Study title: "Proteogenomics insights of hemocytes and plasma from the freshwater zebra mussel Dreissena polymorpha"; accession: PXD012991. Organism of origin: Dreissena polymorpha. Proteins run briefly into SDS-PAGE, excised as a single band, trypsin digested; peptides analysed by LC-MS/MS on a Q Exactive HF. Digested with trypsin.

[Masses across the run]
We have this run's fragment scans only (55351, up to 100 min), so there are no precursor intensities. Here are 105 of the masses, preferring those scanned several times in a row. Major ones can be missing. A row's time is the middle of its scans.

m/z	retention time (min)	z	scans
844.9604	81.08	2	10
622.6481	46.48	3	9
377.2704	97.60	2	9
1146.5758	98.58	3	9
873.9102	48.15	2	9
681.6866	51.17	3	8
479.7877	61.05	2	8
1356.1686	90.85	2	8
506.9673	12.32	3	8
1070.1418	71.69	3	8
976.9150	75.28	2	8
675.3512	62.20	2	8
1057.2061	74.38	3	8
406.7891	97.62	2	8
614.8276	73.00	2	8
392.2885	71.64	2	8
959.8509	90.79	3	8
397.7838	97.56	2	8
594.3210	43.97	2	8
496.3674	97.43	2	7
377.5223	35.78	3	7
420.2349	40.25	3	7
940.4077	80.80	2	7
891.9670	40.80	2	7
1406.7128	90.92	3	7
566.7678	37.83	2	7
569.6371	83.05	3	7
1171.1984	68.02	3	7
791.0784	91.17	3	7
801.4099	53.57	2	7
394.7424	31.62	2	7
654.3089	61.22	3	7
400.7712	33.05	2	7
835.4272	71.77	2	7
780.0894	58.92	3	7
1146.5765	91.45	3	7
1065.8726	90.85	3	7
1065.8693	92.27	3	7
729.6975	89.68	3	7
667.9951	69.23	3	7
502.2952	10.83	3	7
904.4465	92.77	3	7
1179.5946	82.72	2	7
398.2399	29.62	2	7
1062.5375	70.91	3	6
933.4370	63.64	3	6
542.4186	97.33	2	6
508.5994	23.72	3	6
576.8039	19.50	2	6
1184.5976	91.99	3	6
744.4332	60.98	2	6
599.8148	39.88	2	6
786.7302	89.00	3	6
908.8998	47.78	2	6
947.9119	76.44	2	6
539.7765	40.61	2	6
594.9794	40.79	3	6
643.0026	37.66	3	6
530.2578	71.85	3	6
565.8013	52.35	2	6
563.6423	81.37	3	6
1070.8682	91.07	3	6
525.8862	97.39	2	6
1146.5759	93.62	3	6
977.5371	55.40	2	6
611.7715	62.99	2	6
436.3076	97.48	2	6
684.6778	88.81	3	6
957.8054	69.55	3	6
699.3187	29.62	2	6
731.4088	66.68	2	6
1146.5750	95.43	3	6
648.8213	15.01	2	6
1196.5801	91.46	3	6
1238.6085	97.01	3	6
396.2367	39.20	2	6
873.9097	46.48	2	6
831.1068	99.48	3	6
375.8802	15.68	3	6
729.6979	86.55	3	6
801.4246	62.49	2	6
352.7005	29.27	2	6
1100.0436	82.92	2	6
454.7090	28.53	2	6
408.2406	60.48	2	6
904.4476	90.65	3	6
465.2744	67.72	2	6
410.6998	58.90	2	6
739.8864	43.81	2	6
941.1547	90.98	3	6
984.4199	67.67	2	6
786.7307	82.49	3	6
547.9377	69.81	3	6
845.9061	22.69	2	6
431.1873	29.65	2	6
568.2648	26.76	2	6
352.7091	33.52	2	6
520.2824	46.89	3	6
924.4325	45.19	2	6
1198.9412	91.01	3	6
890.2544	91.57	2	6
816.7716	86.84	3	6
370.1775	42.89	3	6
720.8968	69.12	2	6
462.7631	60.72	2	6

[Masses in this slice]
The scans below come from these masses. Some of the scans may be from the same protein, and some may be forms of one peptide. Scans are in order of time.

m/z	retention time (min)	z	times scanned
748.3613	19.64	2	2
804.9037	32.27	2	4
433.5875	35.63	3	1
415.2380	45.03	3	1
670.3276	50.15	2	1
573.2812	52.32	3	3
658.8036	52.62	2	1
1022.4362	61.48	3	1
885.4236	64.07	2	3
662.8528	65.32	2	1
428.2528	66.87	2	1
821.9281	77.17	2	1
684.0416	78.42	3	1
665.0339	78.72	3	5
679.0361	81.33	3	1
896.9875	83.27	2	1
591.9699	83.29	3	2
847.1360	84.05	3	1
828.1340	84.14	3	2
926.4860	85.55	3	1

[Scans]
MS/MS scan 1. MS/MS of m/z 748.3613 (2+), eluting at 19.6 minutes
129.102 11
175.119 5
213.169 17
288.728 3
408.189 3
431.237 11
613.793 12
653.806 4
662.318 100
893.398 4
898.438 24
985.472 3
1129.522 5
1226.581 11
Peptide candidates:
1) ATPPGSSPGPTDQQR: very strong
From: MARVEL domain-containing protein (DPMN_004830, A0A9D4MP70)
Assigned peaks:
* 175.12 = y1+ +R
* 431.24 = y3+ +QQ
* 898.44 = y8+
* 985.47 = y9+ +S
* 1129.52 = y11+ +GS
* 1226.58 = y12+ +P
* 613.79 = y12++
* 662.32 = y13++ +P
* 653.81 = y13-NH3++

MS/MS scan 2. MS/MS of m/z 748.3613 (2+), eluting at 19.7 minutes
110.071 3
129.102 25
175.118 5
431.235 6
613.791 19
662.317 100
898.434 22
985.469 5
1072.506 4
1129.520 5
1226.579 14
The same precursor as scan 1 and at about the same time. Recurring here: scan 1's y1+, y3+, y8+, y9+, y11+, y12+, y12++ and y13++.
Peptide candidates:
1) ATPPGSSPGPTDQQR: very strong
From: MARVEL domain-containing protein (DPMN_004830, A0A9D4MP70)
Assigned peaks:
* 175.12 = y1+ +R
* 431.24 = y3+ +QQ
* 898.43 = y8+
* 985.47 = y9+ +S
* 1072.51 = y10+ +S
* 1129.52 = y11+ +G
* 1226.58 = y12+ +P
* 613.79 = y12++
* 662.32 = y13++ +P

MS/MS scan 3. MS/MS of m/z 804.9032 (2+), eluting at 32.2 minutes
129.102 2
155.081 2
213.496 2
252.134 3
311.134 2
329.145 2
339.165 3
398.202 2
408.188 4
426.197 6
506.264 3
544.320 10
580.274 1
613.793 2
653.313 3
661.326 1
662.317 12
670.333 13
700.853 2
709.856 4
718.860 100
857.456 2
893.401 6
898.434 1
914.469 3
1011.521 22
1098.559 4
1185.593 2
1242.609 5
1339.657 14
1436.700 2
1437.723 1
Against scan 1, the neutral mass is about 113.08 Da heavier. Moved by the same mass: that scan's y3+ to 544.32 (y4+ here), y8+ to 1011.52 (y9+ here), y9+ to 1098.56 (y10+ here), y11+ to 1242.61 (y12+ here), y12+ to 1339.66 (y13+ here).
Peptide candidates:
1) ATPPGSSPGPTDQQRI: very strong
From: MARVEL domain-containing protein (DPMN_004830, A0A9D4MP70)
Assigned peaks:
* 544.32 = y4+
* 914.47 = y8+
* 1011.52 = y9+ +P
* 506.26 = y9++
* 1098.56 = y10+ +S
* 1185.59 = y11+ +S
* 1242.61 = y12+ +G
* 1339.66 = y13+ +P
* 670.33 = y13++
* 1436.70 = y14+ +P
* 718.86 = y14++
* 661.33 = y13-H2O++
* 709.86 = y14-H2O++
* 155.08 = b2-H2O+
* 252.13 = b3-H2O+
* 580.27 = b7-H2O+
* 329.15 = int(PGSS)
* 339.17 = int(PPGS)
* 426.20 = int(PPGSS)

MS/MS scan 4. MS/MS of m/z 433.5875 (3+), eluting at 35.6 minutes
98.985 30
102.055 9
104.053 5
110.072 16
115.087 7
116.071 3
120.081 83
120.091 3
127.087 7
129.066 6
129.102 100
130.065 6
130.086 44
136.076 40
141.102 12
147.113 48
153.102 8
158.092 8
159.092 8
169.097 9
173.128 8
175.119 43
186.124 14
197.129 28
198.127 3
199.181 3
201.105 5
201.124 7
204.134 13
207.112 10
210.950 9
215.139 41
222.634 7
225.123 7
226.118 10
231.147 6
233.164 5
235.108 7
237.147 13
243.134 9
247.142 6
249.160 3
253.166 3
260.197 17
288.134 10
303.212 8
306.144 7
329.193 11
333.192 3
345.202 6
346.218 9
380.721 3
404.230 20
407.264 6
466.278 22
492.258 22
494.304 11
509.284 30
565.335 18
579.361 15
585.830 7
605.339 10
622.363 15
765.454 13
Peptide candidates:
1) K(+57.02)YGKSLASFIK: weak
2) KYGK(+57.02)SLASFIK: very weak
From: Annexin (DPMN_098065, A0A9D4R6A9), if the peptide is right
Assigned peaks for the leading candidate:
* 147.11 = y1+ +K
* 260.20 = y2+ +I
* 407.26 = y3+ +F
* 204.13 = y3++
* 494.30 = y4+ +S
* 565.34 = y5+ +A
* 765.45 = y7+ +SL
* 129.10 = y1-H2O+
* 130.09 = y1-NH3+
* 288.13 = int(ASF-H2O)
* 306.14 = int(ASF)
* 120.08 = F immonium
* 136.08 = Y immonium

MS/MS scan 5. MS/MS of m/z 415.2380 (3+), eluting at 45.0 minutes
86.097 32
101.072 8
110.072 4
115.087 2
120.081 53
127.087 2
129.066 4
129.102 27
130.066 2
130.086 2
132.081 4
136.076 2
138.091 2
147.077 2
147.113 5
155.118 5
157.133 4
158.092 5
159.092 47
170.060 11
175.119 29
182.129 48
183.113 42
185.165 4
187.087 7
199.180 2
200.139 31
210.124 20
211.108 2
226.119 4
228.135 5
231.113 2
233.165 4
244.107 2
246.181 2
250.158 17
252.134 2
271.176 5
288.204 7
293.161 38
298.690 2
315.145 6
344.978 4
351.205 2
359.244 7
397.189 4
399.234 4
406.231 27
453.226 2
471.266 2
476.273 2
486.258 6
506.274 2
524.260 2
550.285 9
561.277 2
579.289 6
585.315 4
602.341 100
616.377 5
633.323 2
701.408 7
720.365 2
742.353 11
Peptide candidates: no peptide assigned

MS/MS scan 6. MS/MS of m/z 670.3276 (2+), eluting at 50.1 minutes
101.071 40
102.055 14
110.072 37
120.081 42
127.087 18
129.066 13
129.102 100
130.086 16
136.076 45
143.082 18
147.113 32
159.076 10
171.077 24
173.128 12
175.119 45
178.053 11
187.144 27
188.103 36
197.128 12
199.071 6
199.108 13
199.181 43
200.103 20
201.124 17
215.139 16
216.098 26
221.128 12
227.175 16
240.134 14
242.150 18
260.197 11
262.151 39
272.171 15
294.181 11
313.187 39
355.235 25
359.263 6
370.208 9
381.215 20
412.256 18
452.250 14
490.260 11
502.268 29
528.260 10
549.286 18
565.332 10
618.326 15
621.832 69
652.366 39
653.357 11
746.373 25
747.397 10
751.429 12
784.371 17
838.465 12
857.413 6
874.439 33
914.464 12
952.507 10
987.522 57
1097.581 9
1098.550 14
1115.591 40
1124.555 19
Peptide candidates:
1) NTGDNSVSLASFK: very strong
From: Uncharacterized protein (DPMN_103516, A0A9D4H875)
Assigned peaks:
* 147.11 = y1+ +K
* 294.18 = y2+ +F
* 381.22 = y3+ +S
* 452.25 = y4+ +A
* 565.33 = y5+ +L
* 652.37 = y6+ +S
* 751.43 = y7+ +V
* 838.47 = y8+ +S
* 952.51 = y9+ +N
* 1124.56 = y11+ +GD
* 216.10 = b2+ +NT
* 129.10 = y1-H2O+
* 130.09 = y1-NH3+
* 199.07 = b2-NH3+
* 188.10 = a2+
* 120.08 = F immonium

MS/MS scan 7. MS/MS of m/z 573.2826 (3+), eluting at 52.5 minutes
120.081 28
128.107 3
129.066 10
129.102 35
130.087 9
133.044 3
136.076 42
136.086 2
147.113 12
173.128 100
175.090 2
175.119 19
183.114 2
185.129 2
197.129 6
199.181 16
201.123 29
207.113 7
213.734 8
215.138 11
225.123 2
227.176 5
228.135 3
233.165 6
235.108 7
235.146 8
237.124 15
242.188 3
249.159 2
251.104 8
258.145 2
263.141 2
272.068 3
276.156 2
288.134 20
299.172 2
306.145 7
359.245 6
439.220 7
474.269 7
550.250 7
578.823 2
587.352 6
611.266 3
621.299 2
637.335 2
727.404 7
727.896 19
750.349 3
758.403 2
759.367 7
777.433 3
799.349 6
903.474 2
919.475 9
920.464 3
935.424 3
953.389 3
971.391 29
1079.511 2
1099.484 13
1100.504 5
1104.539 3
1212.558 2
Peptide candidates:
1) SLASFIKGDTSGDYEK: very strong
From: Annexin (DPMN_098065, A0A9D4R6A9)
Assigned peaks:
* 147.11 = y1+ +K
* 276.16 = y2+ +E
* 439.22 = y3+ +Y
* 611.27 = y5+ +GD
* 799.35 = y7+ +TS
* 971.39 = y9+ +GD
* 1099.48 = y10+ +K
* 550.25 = y10++
* 1212.56 = y11+ +I
* 759.37 = y14++ +ASF
* 201.12 = b2+ +SL
* 919.48 = b9+
* 129.10 = y1-H2O+
* 130.09 = y1-NH3+
* 258.15 = y2-H2O+
* 953.39 = y9-H2O+
* 750.35 = y14-H2O++
* 183.11 = b2-H2O+
* 173.13 = a2+
* 185.13 = int(LA)
* 207.11 = int(SF-CO)
* 235.11 = int(SF)
* 242.19 = int(IK)
* 288.13 = int(ASF-H2O)
* 306.15 = int(ASF)
* 120.08 = F immonium
* 136.08 = Y immonium

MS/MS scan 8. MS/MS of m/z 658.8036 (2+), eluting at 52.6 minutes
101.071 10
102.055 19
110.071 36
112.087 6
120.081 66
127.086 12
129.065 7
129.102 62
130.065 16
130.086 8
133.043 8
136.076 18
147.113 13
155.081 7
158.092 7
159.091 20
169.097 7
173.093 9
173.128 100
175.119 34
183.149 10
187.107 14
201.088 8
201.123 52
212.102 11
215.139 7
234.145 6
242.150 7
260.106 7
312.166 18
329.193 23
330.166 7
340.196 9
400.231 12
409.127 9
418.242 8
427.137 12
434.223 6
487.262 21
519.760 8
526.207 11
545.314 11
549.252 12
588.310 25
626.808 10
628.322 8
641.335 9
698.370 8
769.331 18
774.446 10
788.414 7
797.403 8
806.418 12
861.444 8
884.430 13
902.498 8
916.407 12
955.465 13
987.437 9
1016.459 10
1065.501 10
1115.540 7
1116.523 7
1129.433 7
Peptide candidates:
1) SLEAFGYDAESK: very strong
From: Uncharacterized protein (DPMN_103516, A0A9D4H875)
Assigned peaks:
* 147.11 = y1+ +K
* 234.15 = y2+ +S
* 434.22 = y4+ +AE
* 549.25 = y5+ +D
* 769.33 = y7+ +GY
* 916.41 = y8+ +F
* 987.44 = y9+ +A
* 201.12 = b2+ +SL
* 330.17 = b3+ +E
* 129.10 = y1-H2O+
* 130.09 = y1-NH3+
* 173.13 = a2+
* 102.06 = E immonium
* 120.08 = F immonium
* 136.08 = Y immonium

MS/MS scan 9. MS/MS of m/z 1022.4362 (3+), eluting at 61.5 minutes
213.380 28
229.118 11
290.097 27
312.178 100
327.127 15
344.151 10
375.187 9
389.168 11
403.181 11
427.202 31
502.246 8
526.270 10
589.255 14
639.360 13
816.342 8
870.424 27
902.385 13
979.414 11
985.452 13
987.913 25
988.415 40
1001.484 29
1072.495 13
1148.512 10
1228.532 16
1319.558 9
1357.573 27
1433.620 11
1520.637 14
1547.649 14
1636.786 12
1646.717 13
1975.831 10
Peptide candidates:
1) VSSDLWSEGEPNDQYENEDC(+57.02)ALVDHR at M+1: strong
From: C-type lectin domain-containing protein (DPMN_100535, A0A9D4LFY5)
Assigned peaks:
* 312.18 = y2+ +HR
* 427.20 = y3+ +D
* 526.27 = y4+ +V
* 639.36 = y5+ +L
* 870.42 = y7+ +C(+57.02)A
* 985.45 = y8+ +D
* 1228.53 = y10+ +NE
* 1357.57 = y11+ +E
* 1520.64 = y12+ +Y
* 987.91 = y16++
* 389.17 = b4+
* 502.25 = b5+ +L
* 816.34 = y13-NH3++
* 979.41 = y16-NH3++
* 229.12 = int(DL)
* 290.10 = int(SSD)
* 327.13 = int(PND)
* 403.18 = int(SSDL)
* 988.42 = y16++ M+1

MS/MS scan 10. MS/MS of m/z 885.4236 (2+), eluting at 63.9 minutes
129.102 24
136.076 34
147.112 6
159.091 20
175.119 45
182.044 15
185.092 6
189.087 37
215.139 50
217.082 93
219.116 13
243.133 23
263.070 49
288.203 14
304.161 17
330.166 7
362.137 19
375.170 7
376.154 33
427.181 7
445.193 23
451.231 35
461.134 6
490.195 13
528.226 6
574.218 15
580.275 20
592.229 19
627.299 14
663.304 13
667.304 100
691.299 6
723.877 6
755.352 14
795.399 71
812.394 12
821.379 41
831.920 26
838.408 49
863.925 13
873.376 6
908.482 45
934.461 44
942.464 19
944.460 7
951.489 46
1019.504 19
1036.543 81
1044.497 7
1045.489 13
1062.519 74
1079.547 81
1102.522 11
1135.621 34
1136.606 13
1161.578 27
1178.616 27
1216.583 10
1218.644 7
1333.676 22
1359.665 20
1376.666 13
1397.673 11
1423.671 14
Peptide candidates:
1) SEIDM(+15.99)VQIK(+43.01)SEFER: strong
From: Annexin (DPMN_098065, A0A9D4R6A9)
Assigned peaks:
* 175.12 = y1+ +R
* 304.16 = y2+ +E
* 451.23 = y3+ +F
* 580.28 = y4+ +E
* 667.30 = y5+ +S
* 838.41 = y6+ +K(+43.01)
* 951.49 = y7+ +I
* 1079.55 = y8+ +Q
* 1178.62 = y9+ +V
* 217.08 = b2+ +SE
* 330.17 = b3+ +I
* 445.19 = b4+ +D
* 592.23 = b5+ +M(+15.99)
* 691.30 = b6+ +V
* 821.38 = y6-NH3+
* 934.46 = y7-NH3+
* 1062.52 = y8-NH3+
* 427.18 = b4-H2O+
* 574.22 = b5-H2O+
* 627.30 = b6-CH4SO+
* 189.09 = a2+
* 663.30 = a6+
* 215.14 = int(EI-CO)
* 243.13 = int(EI)
* 263.07 = int(DM(+15.99))
* 362.14 = int(DM(+15.99)V)
* 375.17 = int(M(+15.99)VQ)
* 376.15 = int(IDM(+15.99))
* 490.20 = int(DM(+15.99)VQ)

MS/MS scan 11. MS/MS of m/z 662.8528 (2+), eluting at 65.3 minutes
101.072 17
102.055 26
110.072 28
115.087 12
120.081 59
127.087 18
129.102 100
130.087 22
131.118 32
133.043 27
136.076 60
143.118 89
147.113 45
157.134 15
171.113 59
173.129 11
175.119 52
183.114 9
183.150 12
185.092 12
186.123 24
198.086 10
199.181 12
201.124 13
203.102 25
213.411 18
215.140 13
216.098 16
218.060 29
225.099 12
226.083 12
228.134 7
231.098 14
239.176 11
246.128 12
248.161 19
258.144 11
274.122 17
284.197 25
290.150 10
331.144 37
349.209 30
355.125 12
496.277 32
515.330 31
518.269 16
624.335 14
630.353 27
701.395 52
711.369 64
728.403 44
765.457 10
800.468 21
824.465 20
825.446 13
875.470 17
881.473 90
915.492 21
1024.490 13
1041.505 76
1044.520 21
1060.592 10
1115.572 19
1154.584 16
Peptide candidates:
1) GIIC(+57.02)GLSQFTTK: very strong
From: Probable glycerol kinase (DPMN_031723, A0A9D4RIA3)
Assigned peaks:
* 147.11 = y1+ +K
* 248.16 = y2+ +T
* 349.21 = y3+ +T
* 496.28 = y4+ +F
* 624.34 = y5+ +Q
* 711.37 = y6+ +S
* 881.47 = y8+ +GL
* 1041.51 = y9+ +C(+57.02)
* 1154.58 = y10+ +I
* 171.11 = b2+ +GI
* 284.20 = b3+ +I
* 129.10 = y1-H2O+
* 130.09 = y1-NH3+
* 143.12 = a2+
* 258.14 = int(GLS)
* 331.14 = int(IC(+57.02)G)
* 101.07 = Q immonium
* 120.08 = F immonium
* 133.04 = C(cam) immonium

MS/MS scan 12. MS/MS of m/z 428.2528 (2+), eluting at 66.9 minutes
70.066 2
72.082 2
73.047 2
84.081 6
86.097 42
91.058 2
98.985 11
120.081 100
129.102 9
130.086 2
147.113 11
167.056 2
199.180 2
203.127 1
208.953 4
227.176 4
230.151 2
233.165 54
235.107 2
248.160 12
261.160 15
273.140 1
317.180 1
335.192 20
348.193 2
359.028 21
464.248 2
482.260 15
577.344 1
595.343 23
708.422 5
Peptide candidates:
1) FLIFSTK: very strong
From: Probable glycerol kinase (DPMN_031723, A0A9D4RIA3)
Assigned peaks:
* 147.11 = y1+ +K
* 248.16 = y2+ +T
* 335.19 = y3+ +S
* 482.26 = y4+ +F
* 595.34 = y5+ +I
* 708.42 = y6+ +L
* 261.16 = b2+ +FL
* 129.10 = y1-H2O+
* 130.09 = y1-NH3+
* 230.15 = y2-H2O+
* 317.18 = y3-H2O+
* 464.25 = y4-H2O+
* 233.17 = a2+
* 199.18 = int(LI-CO)
* 227.18 = int(LI)
* 235.11 = int(FS)
* 348.19 = int(IFS)
* 84.08 = K-NH3 immonium
* 86.10 = L/I immonium
* 120.08 = F immonium

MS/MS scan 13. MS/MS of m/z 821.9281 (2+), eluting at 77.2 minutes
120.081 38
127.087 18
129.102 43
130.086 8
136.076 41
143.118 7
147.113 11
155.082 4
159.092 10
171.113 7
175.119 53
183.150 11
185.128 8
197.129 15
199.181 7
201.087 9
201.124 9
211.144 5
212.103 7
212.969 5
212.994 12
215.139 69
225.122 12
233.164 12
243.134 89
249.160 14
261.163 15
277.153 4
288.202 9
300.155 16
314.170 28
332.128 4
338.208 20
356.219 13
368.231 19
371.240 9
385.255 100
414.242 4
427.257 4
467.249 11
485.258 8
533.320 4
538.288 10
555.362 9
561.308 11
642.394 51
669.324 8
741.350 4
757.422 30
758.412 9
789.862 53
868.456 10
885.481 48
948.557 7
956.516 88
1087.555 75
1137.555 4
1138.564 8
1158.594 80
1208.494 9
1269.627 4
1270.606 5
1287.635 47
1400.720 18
Peptide candidates:
1) ELLEAMAQDSGIPLR: very strong
From: Probable glycerol kinase (DPMN_031723, A0A9D4RIA3)
Assigned peaks:
* 175.12 = y1+ +R
* 288.20 = y2+ +L
* 385.26 = y3+ +P
* 555.36 = y5+ +GI
* 642.39 = y6+ +S
* 757.42 = y7+ +D
* 885.48 = y8+ +Q
* 956.52 = y9+ +A
* 1087.56 = y10+ +M
* 1158.59 = y11+ +A
* 1287.64 = y12+ +E
* 1400.72 = y13+ +L
* 243.13 = b2+ +EL
* 356.22 = b3+ +L
* 485.26 = b4+ +E
* 368.23 = y3-NH3+
* 868.46 = y8-NH3+
* 1269.63 = y12-H2O+
* 1270.61 = y12-NH3+
* 225.12 = b2-H2O+
* 338.21 = b3-H2O+
* 467.25 = b4-H2O+
* 538.29 = b5-H2O+
* 669.32 = b6-H2O+
* 215.14 = a2+
* 143.12 = int(GI-CO)
* 171.11 = int(GI)
* 183.15 = int(IP-CO)
* 201.09 = int(EA)
* 211.14 = int(IP)
* 314.17 = int(LEA)
* 332.13 = int(EAM)
* 427.26 = int(LLEA)

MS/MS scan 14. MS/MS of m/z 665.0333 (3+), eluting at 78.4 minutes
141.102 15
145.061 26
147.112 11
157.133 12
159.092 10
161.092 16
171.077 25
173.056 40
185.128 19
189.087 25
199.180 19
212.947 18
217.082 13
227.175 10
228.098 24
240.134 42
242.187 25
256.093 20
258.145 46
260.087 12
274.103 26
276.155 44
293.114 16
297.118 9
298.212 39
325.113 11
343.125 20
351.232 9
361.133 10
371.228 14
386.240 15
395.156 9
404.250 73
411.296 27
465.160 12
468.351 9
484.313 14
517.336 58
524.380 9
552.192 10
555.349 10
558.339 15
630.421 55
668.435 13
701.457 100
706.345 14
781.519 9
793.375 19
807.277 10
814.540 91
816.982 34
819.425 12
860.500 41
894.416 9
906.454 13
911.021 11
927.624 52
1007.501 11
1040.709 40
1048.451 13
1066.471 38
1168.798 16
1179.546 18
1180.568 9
Peptide candidates:
1) GDTSGDYEKLLLALIKEK: very strong
From: Annexin (DPMN_098065, A0A9D4R6A9)
Assigned peaks:
* 147.11 = y1+ +K
* 276.16 = y2+ +E
* 404.25 = y3+ +K
* 517.34 = y4+ +I
* 630.42 = y5+ +L
* 701.46 = y6+ +A
* 351.23 = y6++
* 814.54 = y7+ +L
* 927.62 = y8+ +L
* 1040.71 = y9+ +L
* 1168.80 = y10+ +K
* 816.98 = y14++
* 860.50 = y15++ +S
* 911.02 = y16++ +T
* 173.06 = b2+ +GD
* 274.10 = b3+ +T
* 361.13 = b4+ +S
* 1066.47 = b10+
* 1179.55 = b11+ +L
* 258.15 = y2-H2O+
* 386.24 = y3-H2O+
* 256.09 = b3-H2O+
* 343.13 = b4-H2O+
* 807.28 = b8-H2O+
* 1048.45 = b10-H2O+
* 145.06 = a2+
* 157.13 = int(LA-CO)
* 161.09 = int(TS-CO)
* 171.08 = int(TS-H2O)
* 185.13 = int(LA)
* 189.09 = int(TS)
* 199.18 = int(LL-CO)
* 217.08 = int(DT)
* 227.18 = int(LL)
* 242.19 = int(KL)
* 260.09 = int(SGD)
* 293.11 = int(YE)
* 298.21 = int(LLA)
* 371.23 = int(EKL)
* 411.30 = int(LLLA)
* 465.16 = int(GDYE)
* 468.35 = int(KLLL)
* 484.31 = int(EKLL)

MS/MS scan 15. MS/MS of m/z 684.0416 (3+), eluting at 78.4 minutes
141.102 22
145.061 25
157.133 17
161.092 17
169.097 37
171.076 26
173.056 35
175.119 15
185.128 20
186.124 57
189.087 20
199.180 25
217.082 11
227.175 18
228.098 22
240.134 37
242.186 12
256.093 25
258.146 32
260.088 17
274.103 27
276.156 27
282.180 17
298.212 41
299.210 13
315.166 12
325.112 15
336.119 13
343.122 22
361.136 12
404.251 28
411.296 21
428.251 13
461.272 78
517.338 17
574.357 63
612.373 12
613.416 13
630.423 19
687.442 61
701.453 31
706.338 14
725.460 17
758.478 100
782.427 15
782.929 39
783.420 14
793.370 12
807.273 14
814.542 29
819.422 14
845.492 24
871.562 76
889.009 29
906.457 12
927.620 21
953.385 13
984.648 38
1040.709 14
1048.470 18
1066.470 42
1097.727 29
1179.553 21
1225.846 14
Against scan 14, this peptide measures about 57.02 Da heavier. The peaks in common include that scan's b2+, b3+, b4+, b10+, b11+ and y2+. Shifted by that mass: that scan's y3+ to 461.27, y4+ to 574.36, y5+ to 687.44, y6+ to 758.48, y7+ to 871.56.
Peptide candidates:
1) GDTSGDYEKLLLALIK(+57.02)EK: moderate
From: Annexin (DPMN_098065, A0A9D4R6A9), if the peptide is right
Assigned peaks:
* 276.16 = y2+ +EK
* 461.27 = y3+ +K(+57.02)
* 574.36 = y4+ +I
* 687.44 = y5+ +L
* 758.48 = y6+ +A
* 871.56 = y7+ +L
* 984.65 = y8+ +L
* 1097.73 = y9+ +L
* 613.42 = y10++ +K
* 845.49 = y14++
* 889.01 = y15++ +S
* 173.06 = b2+ +GD
* 274.10 = b3+ +T
* 361.14 = b4+ +S
* 953.39 = b9+
* 1066.47 = b10+ +L
* 1179.55 = b11+ +L
* 258.15 = y2-H2O+
* 256.09 = b3-H2O+
* 343.12 = b4-H2O+
* 807.27 = b8-H2O+
* 145.06 = a2+
* 157.13 = int(LA-CO)
* 161.09 = int(TS-CO)
* 171.08 = int(TS-H2O)
* 185.13 = int(LA)
* 189.09 = int(TS)
* 199.18 = int(LL-CO)
* 217.08 = int(DT)
* 227.18 = int(LL)
* 242.19 = int(KL)
* 260.09 = int(SGD)
* 298.21 = int(LLA)
* 299.21 = int(IK(+57.02))
* 315.17 = int(K(+57.02)E)
* 336.12 = int(GDY)
* 411.30 = int(LLLA)
* 428.25 = int(IK(+57.02)E)

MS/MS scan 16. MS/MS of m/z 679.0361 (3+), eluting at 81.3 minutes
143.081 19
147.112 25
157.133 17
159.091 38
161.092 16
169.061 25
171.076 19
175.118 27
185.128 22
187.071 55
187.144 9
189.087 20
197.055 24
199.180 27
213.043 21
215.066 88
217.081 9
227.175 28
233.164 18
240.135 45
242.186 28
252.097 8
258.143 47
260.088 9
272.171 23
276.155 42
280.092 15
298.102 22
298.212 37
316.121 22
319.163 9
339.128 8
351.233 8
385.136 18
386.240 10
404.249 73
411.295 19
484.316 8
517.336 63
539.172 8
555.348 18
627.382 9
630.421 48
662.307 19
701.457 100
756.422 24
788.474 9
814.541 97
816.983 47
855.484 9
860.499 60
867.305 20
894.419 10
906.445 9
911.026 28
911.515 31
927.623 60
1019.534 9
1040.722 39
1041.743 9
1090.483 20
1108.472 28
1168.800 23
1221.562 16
Compared with scan 14, this peptide measures about 42.01 Da heavier. Recurring here: that scan's y6++, y7+, y8+, y9+, y10+, y14++, y15++ and y16++. Shifted by that mass: scan 14's b2+ to 215.07, b10+ to 1108.47, b11+ to 1221.56.
Peptide candidates:
1) (+42.01)-GDTSGDYEKLLLALIKEK: moderate
From: Annexin (DPMN_098065, A0A9D4R6A9), if the peptide is right
Assigned peaks:
* 147.11 = y1+ +K
* 276.16 = y2+ +E
* 404.25 = y3+ +K
* 517.34 = y4+ +I
* 630.42 = y5+ +L
* 701.46 = y6+ +A
* 351.23 = y6++
* 814.54 = y7+ +L
* 927.62 = y8+ +L
* 1040.72 = y9+ +L
* 1168.80 = y10+ +K
* 788.47 = y13++ +DYE
* 816.98 = y14++ +G
* 860.50 = y15++ +S
* 911.03 = y16++ +T
* 215.07 = b2+ +(+42.01)-GD
* 867.31 = b8+
* 1108.47 = b10+ +KL
* 1221.56 = b11+ +L
* 258.14 = y2-H2O+
* 386.24 = y3-H2O+
* 197.06 = b2-H2O+
* 298.10 = b3-H2O+
* 385.14 = b4-H2O+
* 1090.48 = b10-H2O+
* 187.07 = a2+
* 157.13 = int(LA-CO)
* 161.09 = int(TS-CO)
* 171.08 = int(TS-H2O)
* 185.13 = int(LA)
* 189.09 = int(TS)
* 199.18 = int(LL-CO)
* 217.08 = int(DT)
* 227.18 = int(LL)
* 242.19 = int(KL)
* 260.09 = int(SGD)
* 298.21 = int(LLA)
* 411.30 = int(LLLA)
* 484.32 = int(EKLL)

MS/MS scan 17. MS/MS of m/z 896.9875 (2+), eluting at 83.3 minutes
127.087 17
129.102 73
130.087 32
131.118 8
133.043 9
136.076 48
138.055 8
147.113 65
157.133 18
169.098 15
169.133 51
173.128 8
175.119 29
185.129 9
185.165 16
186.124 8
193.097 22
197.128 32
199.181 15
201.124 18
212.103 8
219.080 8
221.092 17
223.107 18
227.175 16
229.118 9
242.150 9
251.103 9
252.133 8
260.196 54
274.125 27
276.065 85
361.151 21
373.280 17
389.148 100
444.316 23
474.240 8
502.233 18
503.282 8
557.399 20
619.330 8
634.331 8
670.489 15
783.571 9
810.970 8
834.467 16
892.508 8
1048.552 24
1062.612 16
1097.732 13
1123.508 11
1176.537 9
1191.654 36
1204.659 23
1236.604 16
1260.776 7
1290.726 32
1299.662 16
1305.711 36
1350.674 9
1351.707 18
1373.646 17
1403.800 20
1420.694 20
Peptide candidates:
1) GDTSGDYEK(+57.02)LLLALIK: moderate
2) GDTSGDYE(+57.02)KLLLALIK: very weak
3) C(+57.02)DIIVEAVFEDLKLK at M+1: very weak
From: Annexin (DPMN_098065, A0A9D4R6A9), if the peptide is right
Assigned peaks for the leading candidate:
* 147.11 = y1+ +K
* 260.20 = y2+ +I
* 373.28 = y3+ +L
* 444.32 = y4+ +A
* 557.40 = y5+ +L
* 670.49 = y6+ +L
* 783.57 = y7+ +L
* 1097.73 = y9+ +EK(+57.02)
* 1260.78 = y10+ +Y
* 810.97 = y14++
* 1123.51 = b10+
* 1420.69 = b13+ +LLA
* 129.10 = y1-H2O+
* 130.09 = y1-NH3+
* 136.08 = Y immonium

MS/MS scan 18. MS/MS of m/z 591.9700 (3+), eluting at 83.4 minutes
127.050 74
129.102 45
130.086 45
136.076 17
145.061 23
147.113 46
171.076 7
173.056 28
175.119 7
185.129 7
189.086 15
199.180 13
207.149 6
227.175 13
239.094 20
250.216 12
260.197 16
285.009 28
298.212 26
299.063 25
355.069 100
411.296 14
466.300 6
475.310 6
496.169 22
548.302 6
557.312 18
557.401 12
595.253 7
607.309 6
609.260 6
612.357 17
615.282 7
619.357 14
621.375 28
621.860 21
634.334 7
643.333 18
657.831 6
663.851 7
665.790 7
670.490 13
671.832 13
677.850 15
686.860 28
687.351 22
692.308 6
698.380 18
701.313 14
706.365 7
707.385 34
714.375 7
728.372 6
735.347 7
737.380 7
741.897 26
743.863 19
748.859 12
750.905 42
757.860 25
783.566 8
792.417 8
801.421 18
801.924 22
Against scan 14, this peptide measures about 219.19 Da lighter. Recurring here: scan 14's b2+ and y1+. Shifted by that mass, divided by the ion's charge: scan 14's y14++ to 707.39 (y12++ here), y15++ to 750.91 (y13++ here), y16++ to 801.42 (y14++ here).
Peptide candidates:
1) GDTSGDYEKLLLALIK with a calcium ion in place of two protons (+37.947 Da) (unlocalised): strong
From: Annexin (DPMN_098065, A0A9D4R6A9)
Assigned peaks:
* 147.11 = y1+ +K
* 260.20 = y2+ +I
* 557.40 = y5+ +LAL
* 670.49 = y6+ +L
* 783.57 = y7+ +L
* 707.39 = y12++
* 750.91 = y13++ +S
* 801.42 = y14++ +T
* 173.06 = b2+ +GD
* 496.17 = b9++
* 609.26 = b11++ +LL
* 665.79 = b12++ +L
* 701.31 = b13++ +A
* 757.86 = b14++ +L
* 129.10 = y1-H2O+
* 130.09 = y1-NH3+
* 698.38 = y12-H2O++
* 741.90 = y13-H2O++
* 792.42 = y14-H2O++
* 692.31 = b13-H2O++
* 748.86 = b14-H2O++
* 145.06 = a2+
* 298.21 = int(LLA)
* 411.30 = int(LLLA)
* 136.08 = Y immonium
* 801.92 = y14++ M+1

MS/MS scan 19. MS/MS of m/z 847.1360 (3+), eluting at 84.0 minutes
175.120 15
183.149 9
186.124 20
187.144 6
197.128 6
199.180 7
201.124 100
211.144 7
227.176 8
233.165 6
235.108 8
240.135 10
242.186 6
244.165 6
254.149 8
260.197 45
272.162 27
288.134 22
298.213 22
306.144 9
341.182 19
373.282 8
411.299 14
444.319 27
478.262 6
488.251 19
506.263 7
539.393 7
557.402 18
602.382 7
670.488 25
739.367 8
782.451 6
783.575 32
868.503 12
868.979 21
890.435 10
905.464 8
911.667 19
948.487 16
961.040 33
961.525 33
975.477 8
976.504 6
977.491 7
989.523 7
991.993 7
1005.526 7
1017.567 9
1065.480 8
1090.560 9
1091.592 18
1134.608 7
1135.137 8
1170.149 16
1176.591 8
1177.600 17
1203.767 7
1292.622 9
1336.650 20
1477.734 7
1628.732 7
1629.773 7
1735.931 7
Compared with scan 7, this peptide measures about 821.56 Da heavier. The peaks in common include that scan's b2+. Shifted by that mass, divided by the ion's charge: that scan's y10++ to 961.04 (y17++ here), y14++ to 1170.15 (y21++ here).
Peptide candidates:
1) SLASFIK(+57.02)GDTSGDYEKLLLALIK: moderate
From: Annexin (DPMN_098065, A0A9D4R6A9), if the peptide is right
Assigned peaks:
* 260.20 = y2+ +IK
* 373.28 = y3+ +L
* 187.14 = y3++
* 444.32 = y4+ +A
* 557.40 = y5+ +L
* 670.49 = y6+ +L
* 783.58 = y7+ +L
* 911.67 = y8+ +K
* 1203.77 = y10+ +YE
* 602.38 = y10++
* 782.45 = y14++
* 1735.93 = y16+ +GD
* 961.04 = y17++ +K(+57.02)
* 1017.57 = y18++ +I
* 1134.61 = y20++ +SF
* 1170.15 = y21++ +A
* 201.12 = b2+ +SL
* 272.16 = b3+ +A
* 506.26 = b5+ +SF
* 976.50 = b9+
* 1336.65 = b13+
* 1628.73 = b15+ +YE
* 991.99 = b18++ +KLL
* 242.19 = y2-H2O+
* 254.15 = b3-H2O+
* 341.18 = b4-H2O+
* 488.25 = b5-H2O+
* 244.17 = a3+
* 199.18 = int(LL-CO)
* 227.18 = int(LL)
* 235.11 = int(SF)
* 288.13 = int(ASF-H2O)
* 298.21 = int(LLA)
* 306.14 = int(ASF)
* 411.30 = int(LLLA)

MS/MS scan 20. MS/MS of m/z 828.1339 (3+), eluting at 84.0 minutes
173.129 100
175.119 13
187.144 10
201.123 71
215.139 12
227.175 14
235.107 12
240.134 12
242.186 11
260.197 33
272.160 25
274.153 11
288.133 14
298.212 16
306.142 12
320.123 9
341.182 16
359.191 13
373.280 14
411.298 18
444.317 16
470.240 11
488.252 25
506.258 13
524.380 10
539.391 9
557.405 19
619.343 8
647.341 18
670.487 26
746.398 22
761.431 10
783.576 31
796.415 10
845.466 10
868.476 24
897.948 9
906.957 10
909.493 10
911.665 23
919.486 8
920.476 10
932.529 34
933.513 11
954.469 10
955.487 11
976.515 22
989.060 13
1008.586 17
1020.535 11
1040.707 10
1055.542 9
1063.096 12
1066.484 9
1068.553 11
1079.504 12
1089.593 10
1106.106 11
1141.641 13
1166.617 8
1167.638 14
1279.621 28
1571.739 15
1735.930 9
Relative to scan 7, this peptide measures about 764.55 Da heavier. Shared peaks include that scan's b2+ and b9+. Moved by the same mass, divided by the ion's charge: scan 7's y1+ to 911.67 (y8+ here), y2+ to 1040.71 (y9+ here), y9+ to 1735.93 (y16+ here), y10++ to 932.53 (y17++ here), y14++ to 1141.64 (y21++ here).
Peptide candidates:
1) SLASFIKGDTSGDYEKLLLALIK: very strong
From: Annexin (DPMN_098065, A0A9D4R6A9)
Assigned peaks:
* 260.20 = y2+ +IK
* 373.28 = y3+ +L
* 187.14 = y3++
* 444.32 = y4+ +A
* 557.41 = y5+ +L
* 670.49 = y6+ +L
* 783.58 = y7+ +L
* 911.67 = y8+ +K
* 1040.71 = y9+ +E
* 1735.93 = y16+
* 868.48 = y16++
* 932.53 = y17++ +K
* 989.06 = y18++ +I
* 1106.11 = y20++ +SF
* 1141.64 = y21++ +A
* 201.12 = b2+ +SL
* 272.16 = b3+ +A
* 359.19 = b4+ +S
* 506.26 = b5+ +F
* 619.34 = b6+ +I
* 919.49 = b9+ +KGD
* 1020.54 = b10+ +T
* 1279.62 = b13+ +SGD
* 1571.74 = b15+ +YE
* 906.96 = b17++ +KL
* 1055.54 = b20++ +LLA
* 242.19 = y2-H2O+
* 341.18 = b4-H2O+
* 488.25 = b5-H2O+
* 897.95 = b17-H2O++
* 173.13 = a2+
* 227.18 = int(LL)
* 235.11 = int(SF)
* 288.13 = int(ASF-H2O)
* 298.21 = int(LLA)
* 306.14 = int(ASF)
* 411.30 = int(LLLA)

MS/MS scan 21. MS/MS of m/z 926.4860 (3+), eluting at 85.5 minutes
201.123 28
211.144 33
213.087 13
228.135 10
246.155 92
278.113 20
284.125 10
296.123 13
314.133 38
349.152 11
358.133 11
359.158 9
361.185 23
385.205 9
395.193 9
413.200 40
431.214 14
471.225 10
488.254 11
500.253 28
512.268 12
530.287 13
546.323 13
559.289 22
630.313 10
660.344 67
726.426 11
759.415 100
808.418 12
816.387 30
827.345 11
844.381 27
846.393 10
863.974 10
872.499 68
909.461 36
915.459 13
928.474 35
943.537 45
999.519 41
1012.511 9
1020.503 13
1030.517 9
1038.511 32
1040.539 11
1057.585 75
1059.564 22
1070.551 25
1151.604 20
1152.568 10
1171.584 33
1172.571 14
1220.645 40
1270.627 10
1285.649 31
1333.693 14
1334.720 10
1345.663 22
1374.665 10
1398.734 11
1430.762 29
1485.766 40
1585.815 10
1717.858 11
Peptide candidates:
1) ETTVVWDKVTGEPLYNAIVWLDAR at M+2: very strong
From: Probable glycerol kinase (DPMN_031723, A0A9D4RIA3)
Assigned peaks:
* 246.16 = y2+ +AR
* 361.19 = y3+ +D
* 660.34 = y5+ +WL
* 759.42 = y6+ +V
* 872.50 = y7+ +I
* 943.54 = y8+ +A
* 1057.59 = y9+ +N
* 1220.65 = y10+ +Y
* 1430.76 = y12+ +PL
* 1717.86 = y15+ +TGE
* 431.21 = b4+
* 530.29 = b5+ +V
* 1345.66 = b12+
* 1151.60 = b20++
* 213.09 = b2-H2O+
* 314.13 = b3-H2O+
* 413.20 = b4-H2O+
* 512.27 = b5-H2O+
* 1040.54 = b9-H2O+
* 201.12 = int(TV)
* 211.14 = int(PL)
* 278.11 = int(YN)
* 284.13 = int(GEP)
* 349.15 = int(YNA)
* 488.25 = int(PLYN)
* 500.25 = int(VVWD)
* 559.29 = int(PLYNA)

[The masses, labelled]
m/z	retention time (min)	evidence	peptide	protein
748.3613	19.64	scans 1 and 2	ATPPGSSPGPTDQQR	MARVEL domain-containing protein (A0A9D4MP70)
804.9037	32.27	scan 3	ATPPGSSPGPTDQQRI	MARVEL domain-containing protein (A0A9D4MP70)
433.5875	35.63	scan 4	K(+57.02)YGKSLASFIK (uncertain)	Annexin (A0A9D4R6A9), if the peptide is right
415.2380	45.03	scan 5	unassigned	-
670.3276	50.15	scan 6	NTGDNSVSLASFK	Uncharacterized protein (A0A9D4H875)
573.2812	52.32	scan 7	SLASFIKGDTSGDYEK	Annexin (A0A9D4R6A9)
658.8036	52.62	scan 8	SLEAFGYDAESK	Uncharacterized protein (A0A9D4H875)
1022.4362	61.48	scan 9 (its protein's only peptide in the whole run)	VSSDLWSEGEPNDQYENEDC(+57.02)ALVDHR at M+1	C-type lectin domain-containing protein (A0A9D4LFY5) (rests on one peptide)
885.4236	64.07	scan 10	SEIDM(+15.99)VQIK(+43.01)SEFER	Annexin (A0A9D4R6A9)
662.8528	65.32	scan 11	GIIC(+57.02)GLSQFTTK	Probable glycerol kinase (A0A9D4RIA3)
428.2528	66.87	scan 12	FLIFSTK	Probable glycerol kinase (A0A9D4RIA3)
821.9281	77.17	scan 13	ELLEAMAQDSGIPLR	Probable glycerol kinase (A0A9D4RIA3)
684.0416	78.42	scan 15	GDTSGDYEKLLLALIK(+57.02)EK (uncertain)	Annexin (A0A9D4R6A9), if the peptide is right
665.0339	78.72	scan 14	GDTSGDYEKLLLALIKEK	Annexin (A0A9D4R6A9)
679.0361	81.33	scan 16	(+42.01)-GDTSGDYEKLLLALIKEK (uncertain)	Annexin (A0A9D4R6A9), if the peptide is right
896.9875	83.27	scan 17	GDTSGDYEK(+57.02)LLLALIK (uncertain)	Annexin (A0A9D4R6A9), if the peptide is right
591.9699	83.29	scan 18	GDTSGDYEKLLLALIK plus a calcium ion in place of two protons (+37.947 Da), site not determined	Annexin (A0A9D4R6A9)
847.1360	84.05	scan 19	SLASFIK(+57.02)GDTSGDYEKLLLALIK (uncertain)	Annexin (A0A9D4R6A9), if the peptide is right
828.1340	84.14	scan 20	SLASFIKGDTSGDYEKLLLALIK	Annexin (A0A9D4R6A9)
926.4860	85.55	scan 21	ETTVVWDKVTGEPLYNAIVWLDAR at M+2	Probable glycerol kinase (A0A9D4RIA3)

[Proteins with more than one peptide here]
- Scans 1, 2 and 3: 2 peptides of MARVEL domain-containing protein (DPMN_004830, A0A9D4MP70). These scans cover residues 234-249 of its 249 residues.
- Scans 6 and 8: 2 peptides of Uncharacterized protein (DPMN_103516, A0A9D4H875). These scans cover residues 61-72 and 204-216 of its 579 residues.
- Scans 7, 10, 14, 18 and 20: 5 peptides of Annexin (DPMN_098065, A0A9D4R6A9). These scans cover residues 286-299 and 304-328 of its 328 residues. Scans 4, 15, 16, 17 and 19 may belong here too.
- Scans 11, 12, 13 and 21: 4 peptides of Probable glycerol kinase (DPMN_031723, A0A9D4RIA3). These scans cover residues 20-26, 90-113, 374-385 and 402-416 of its 453 residues.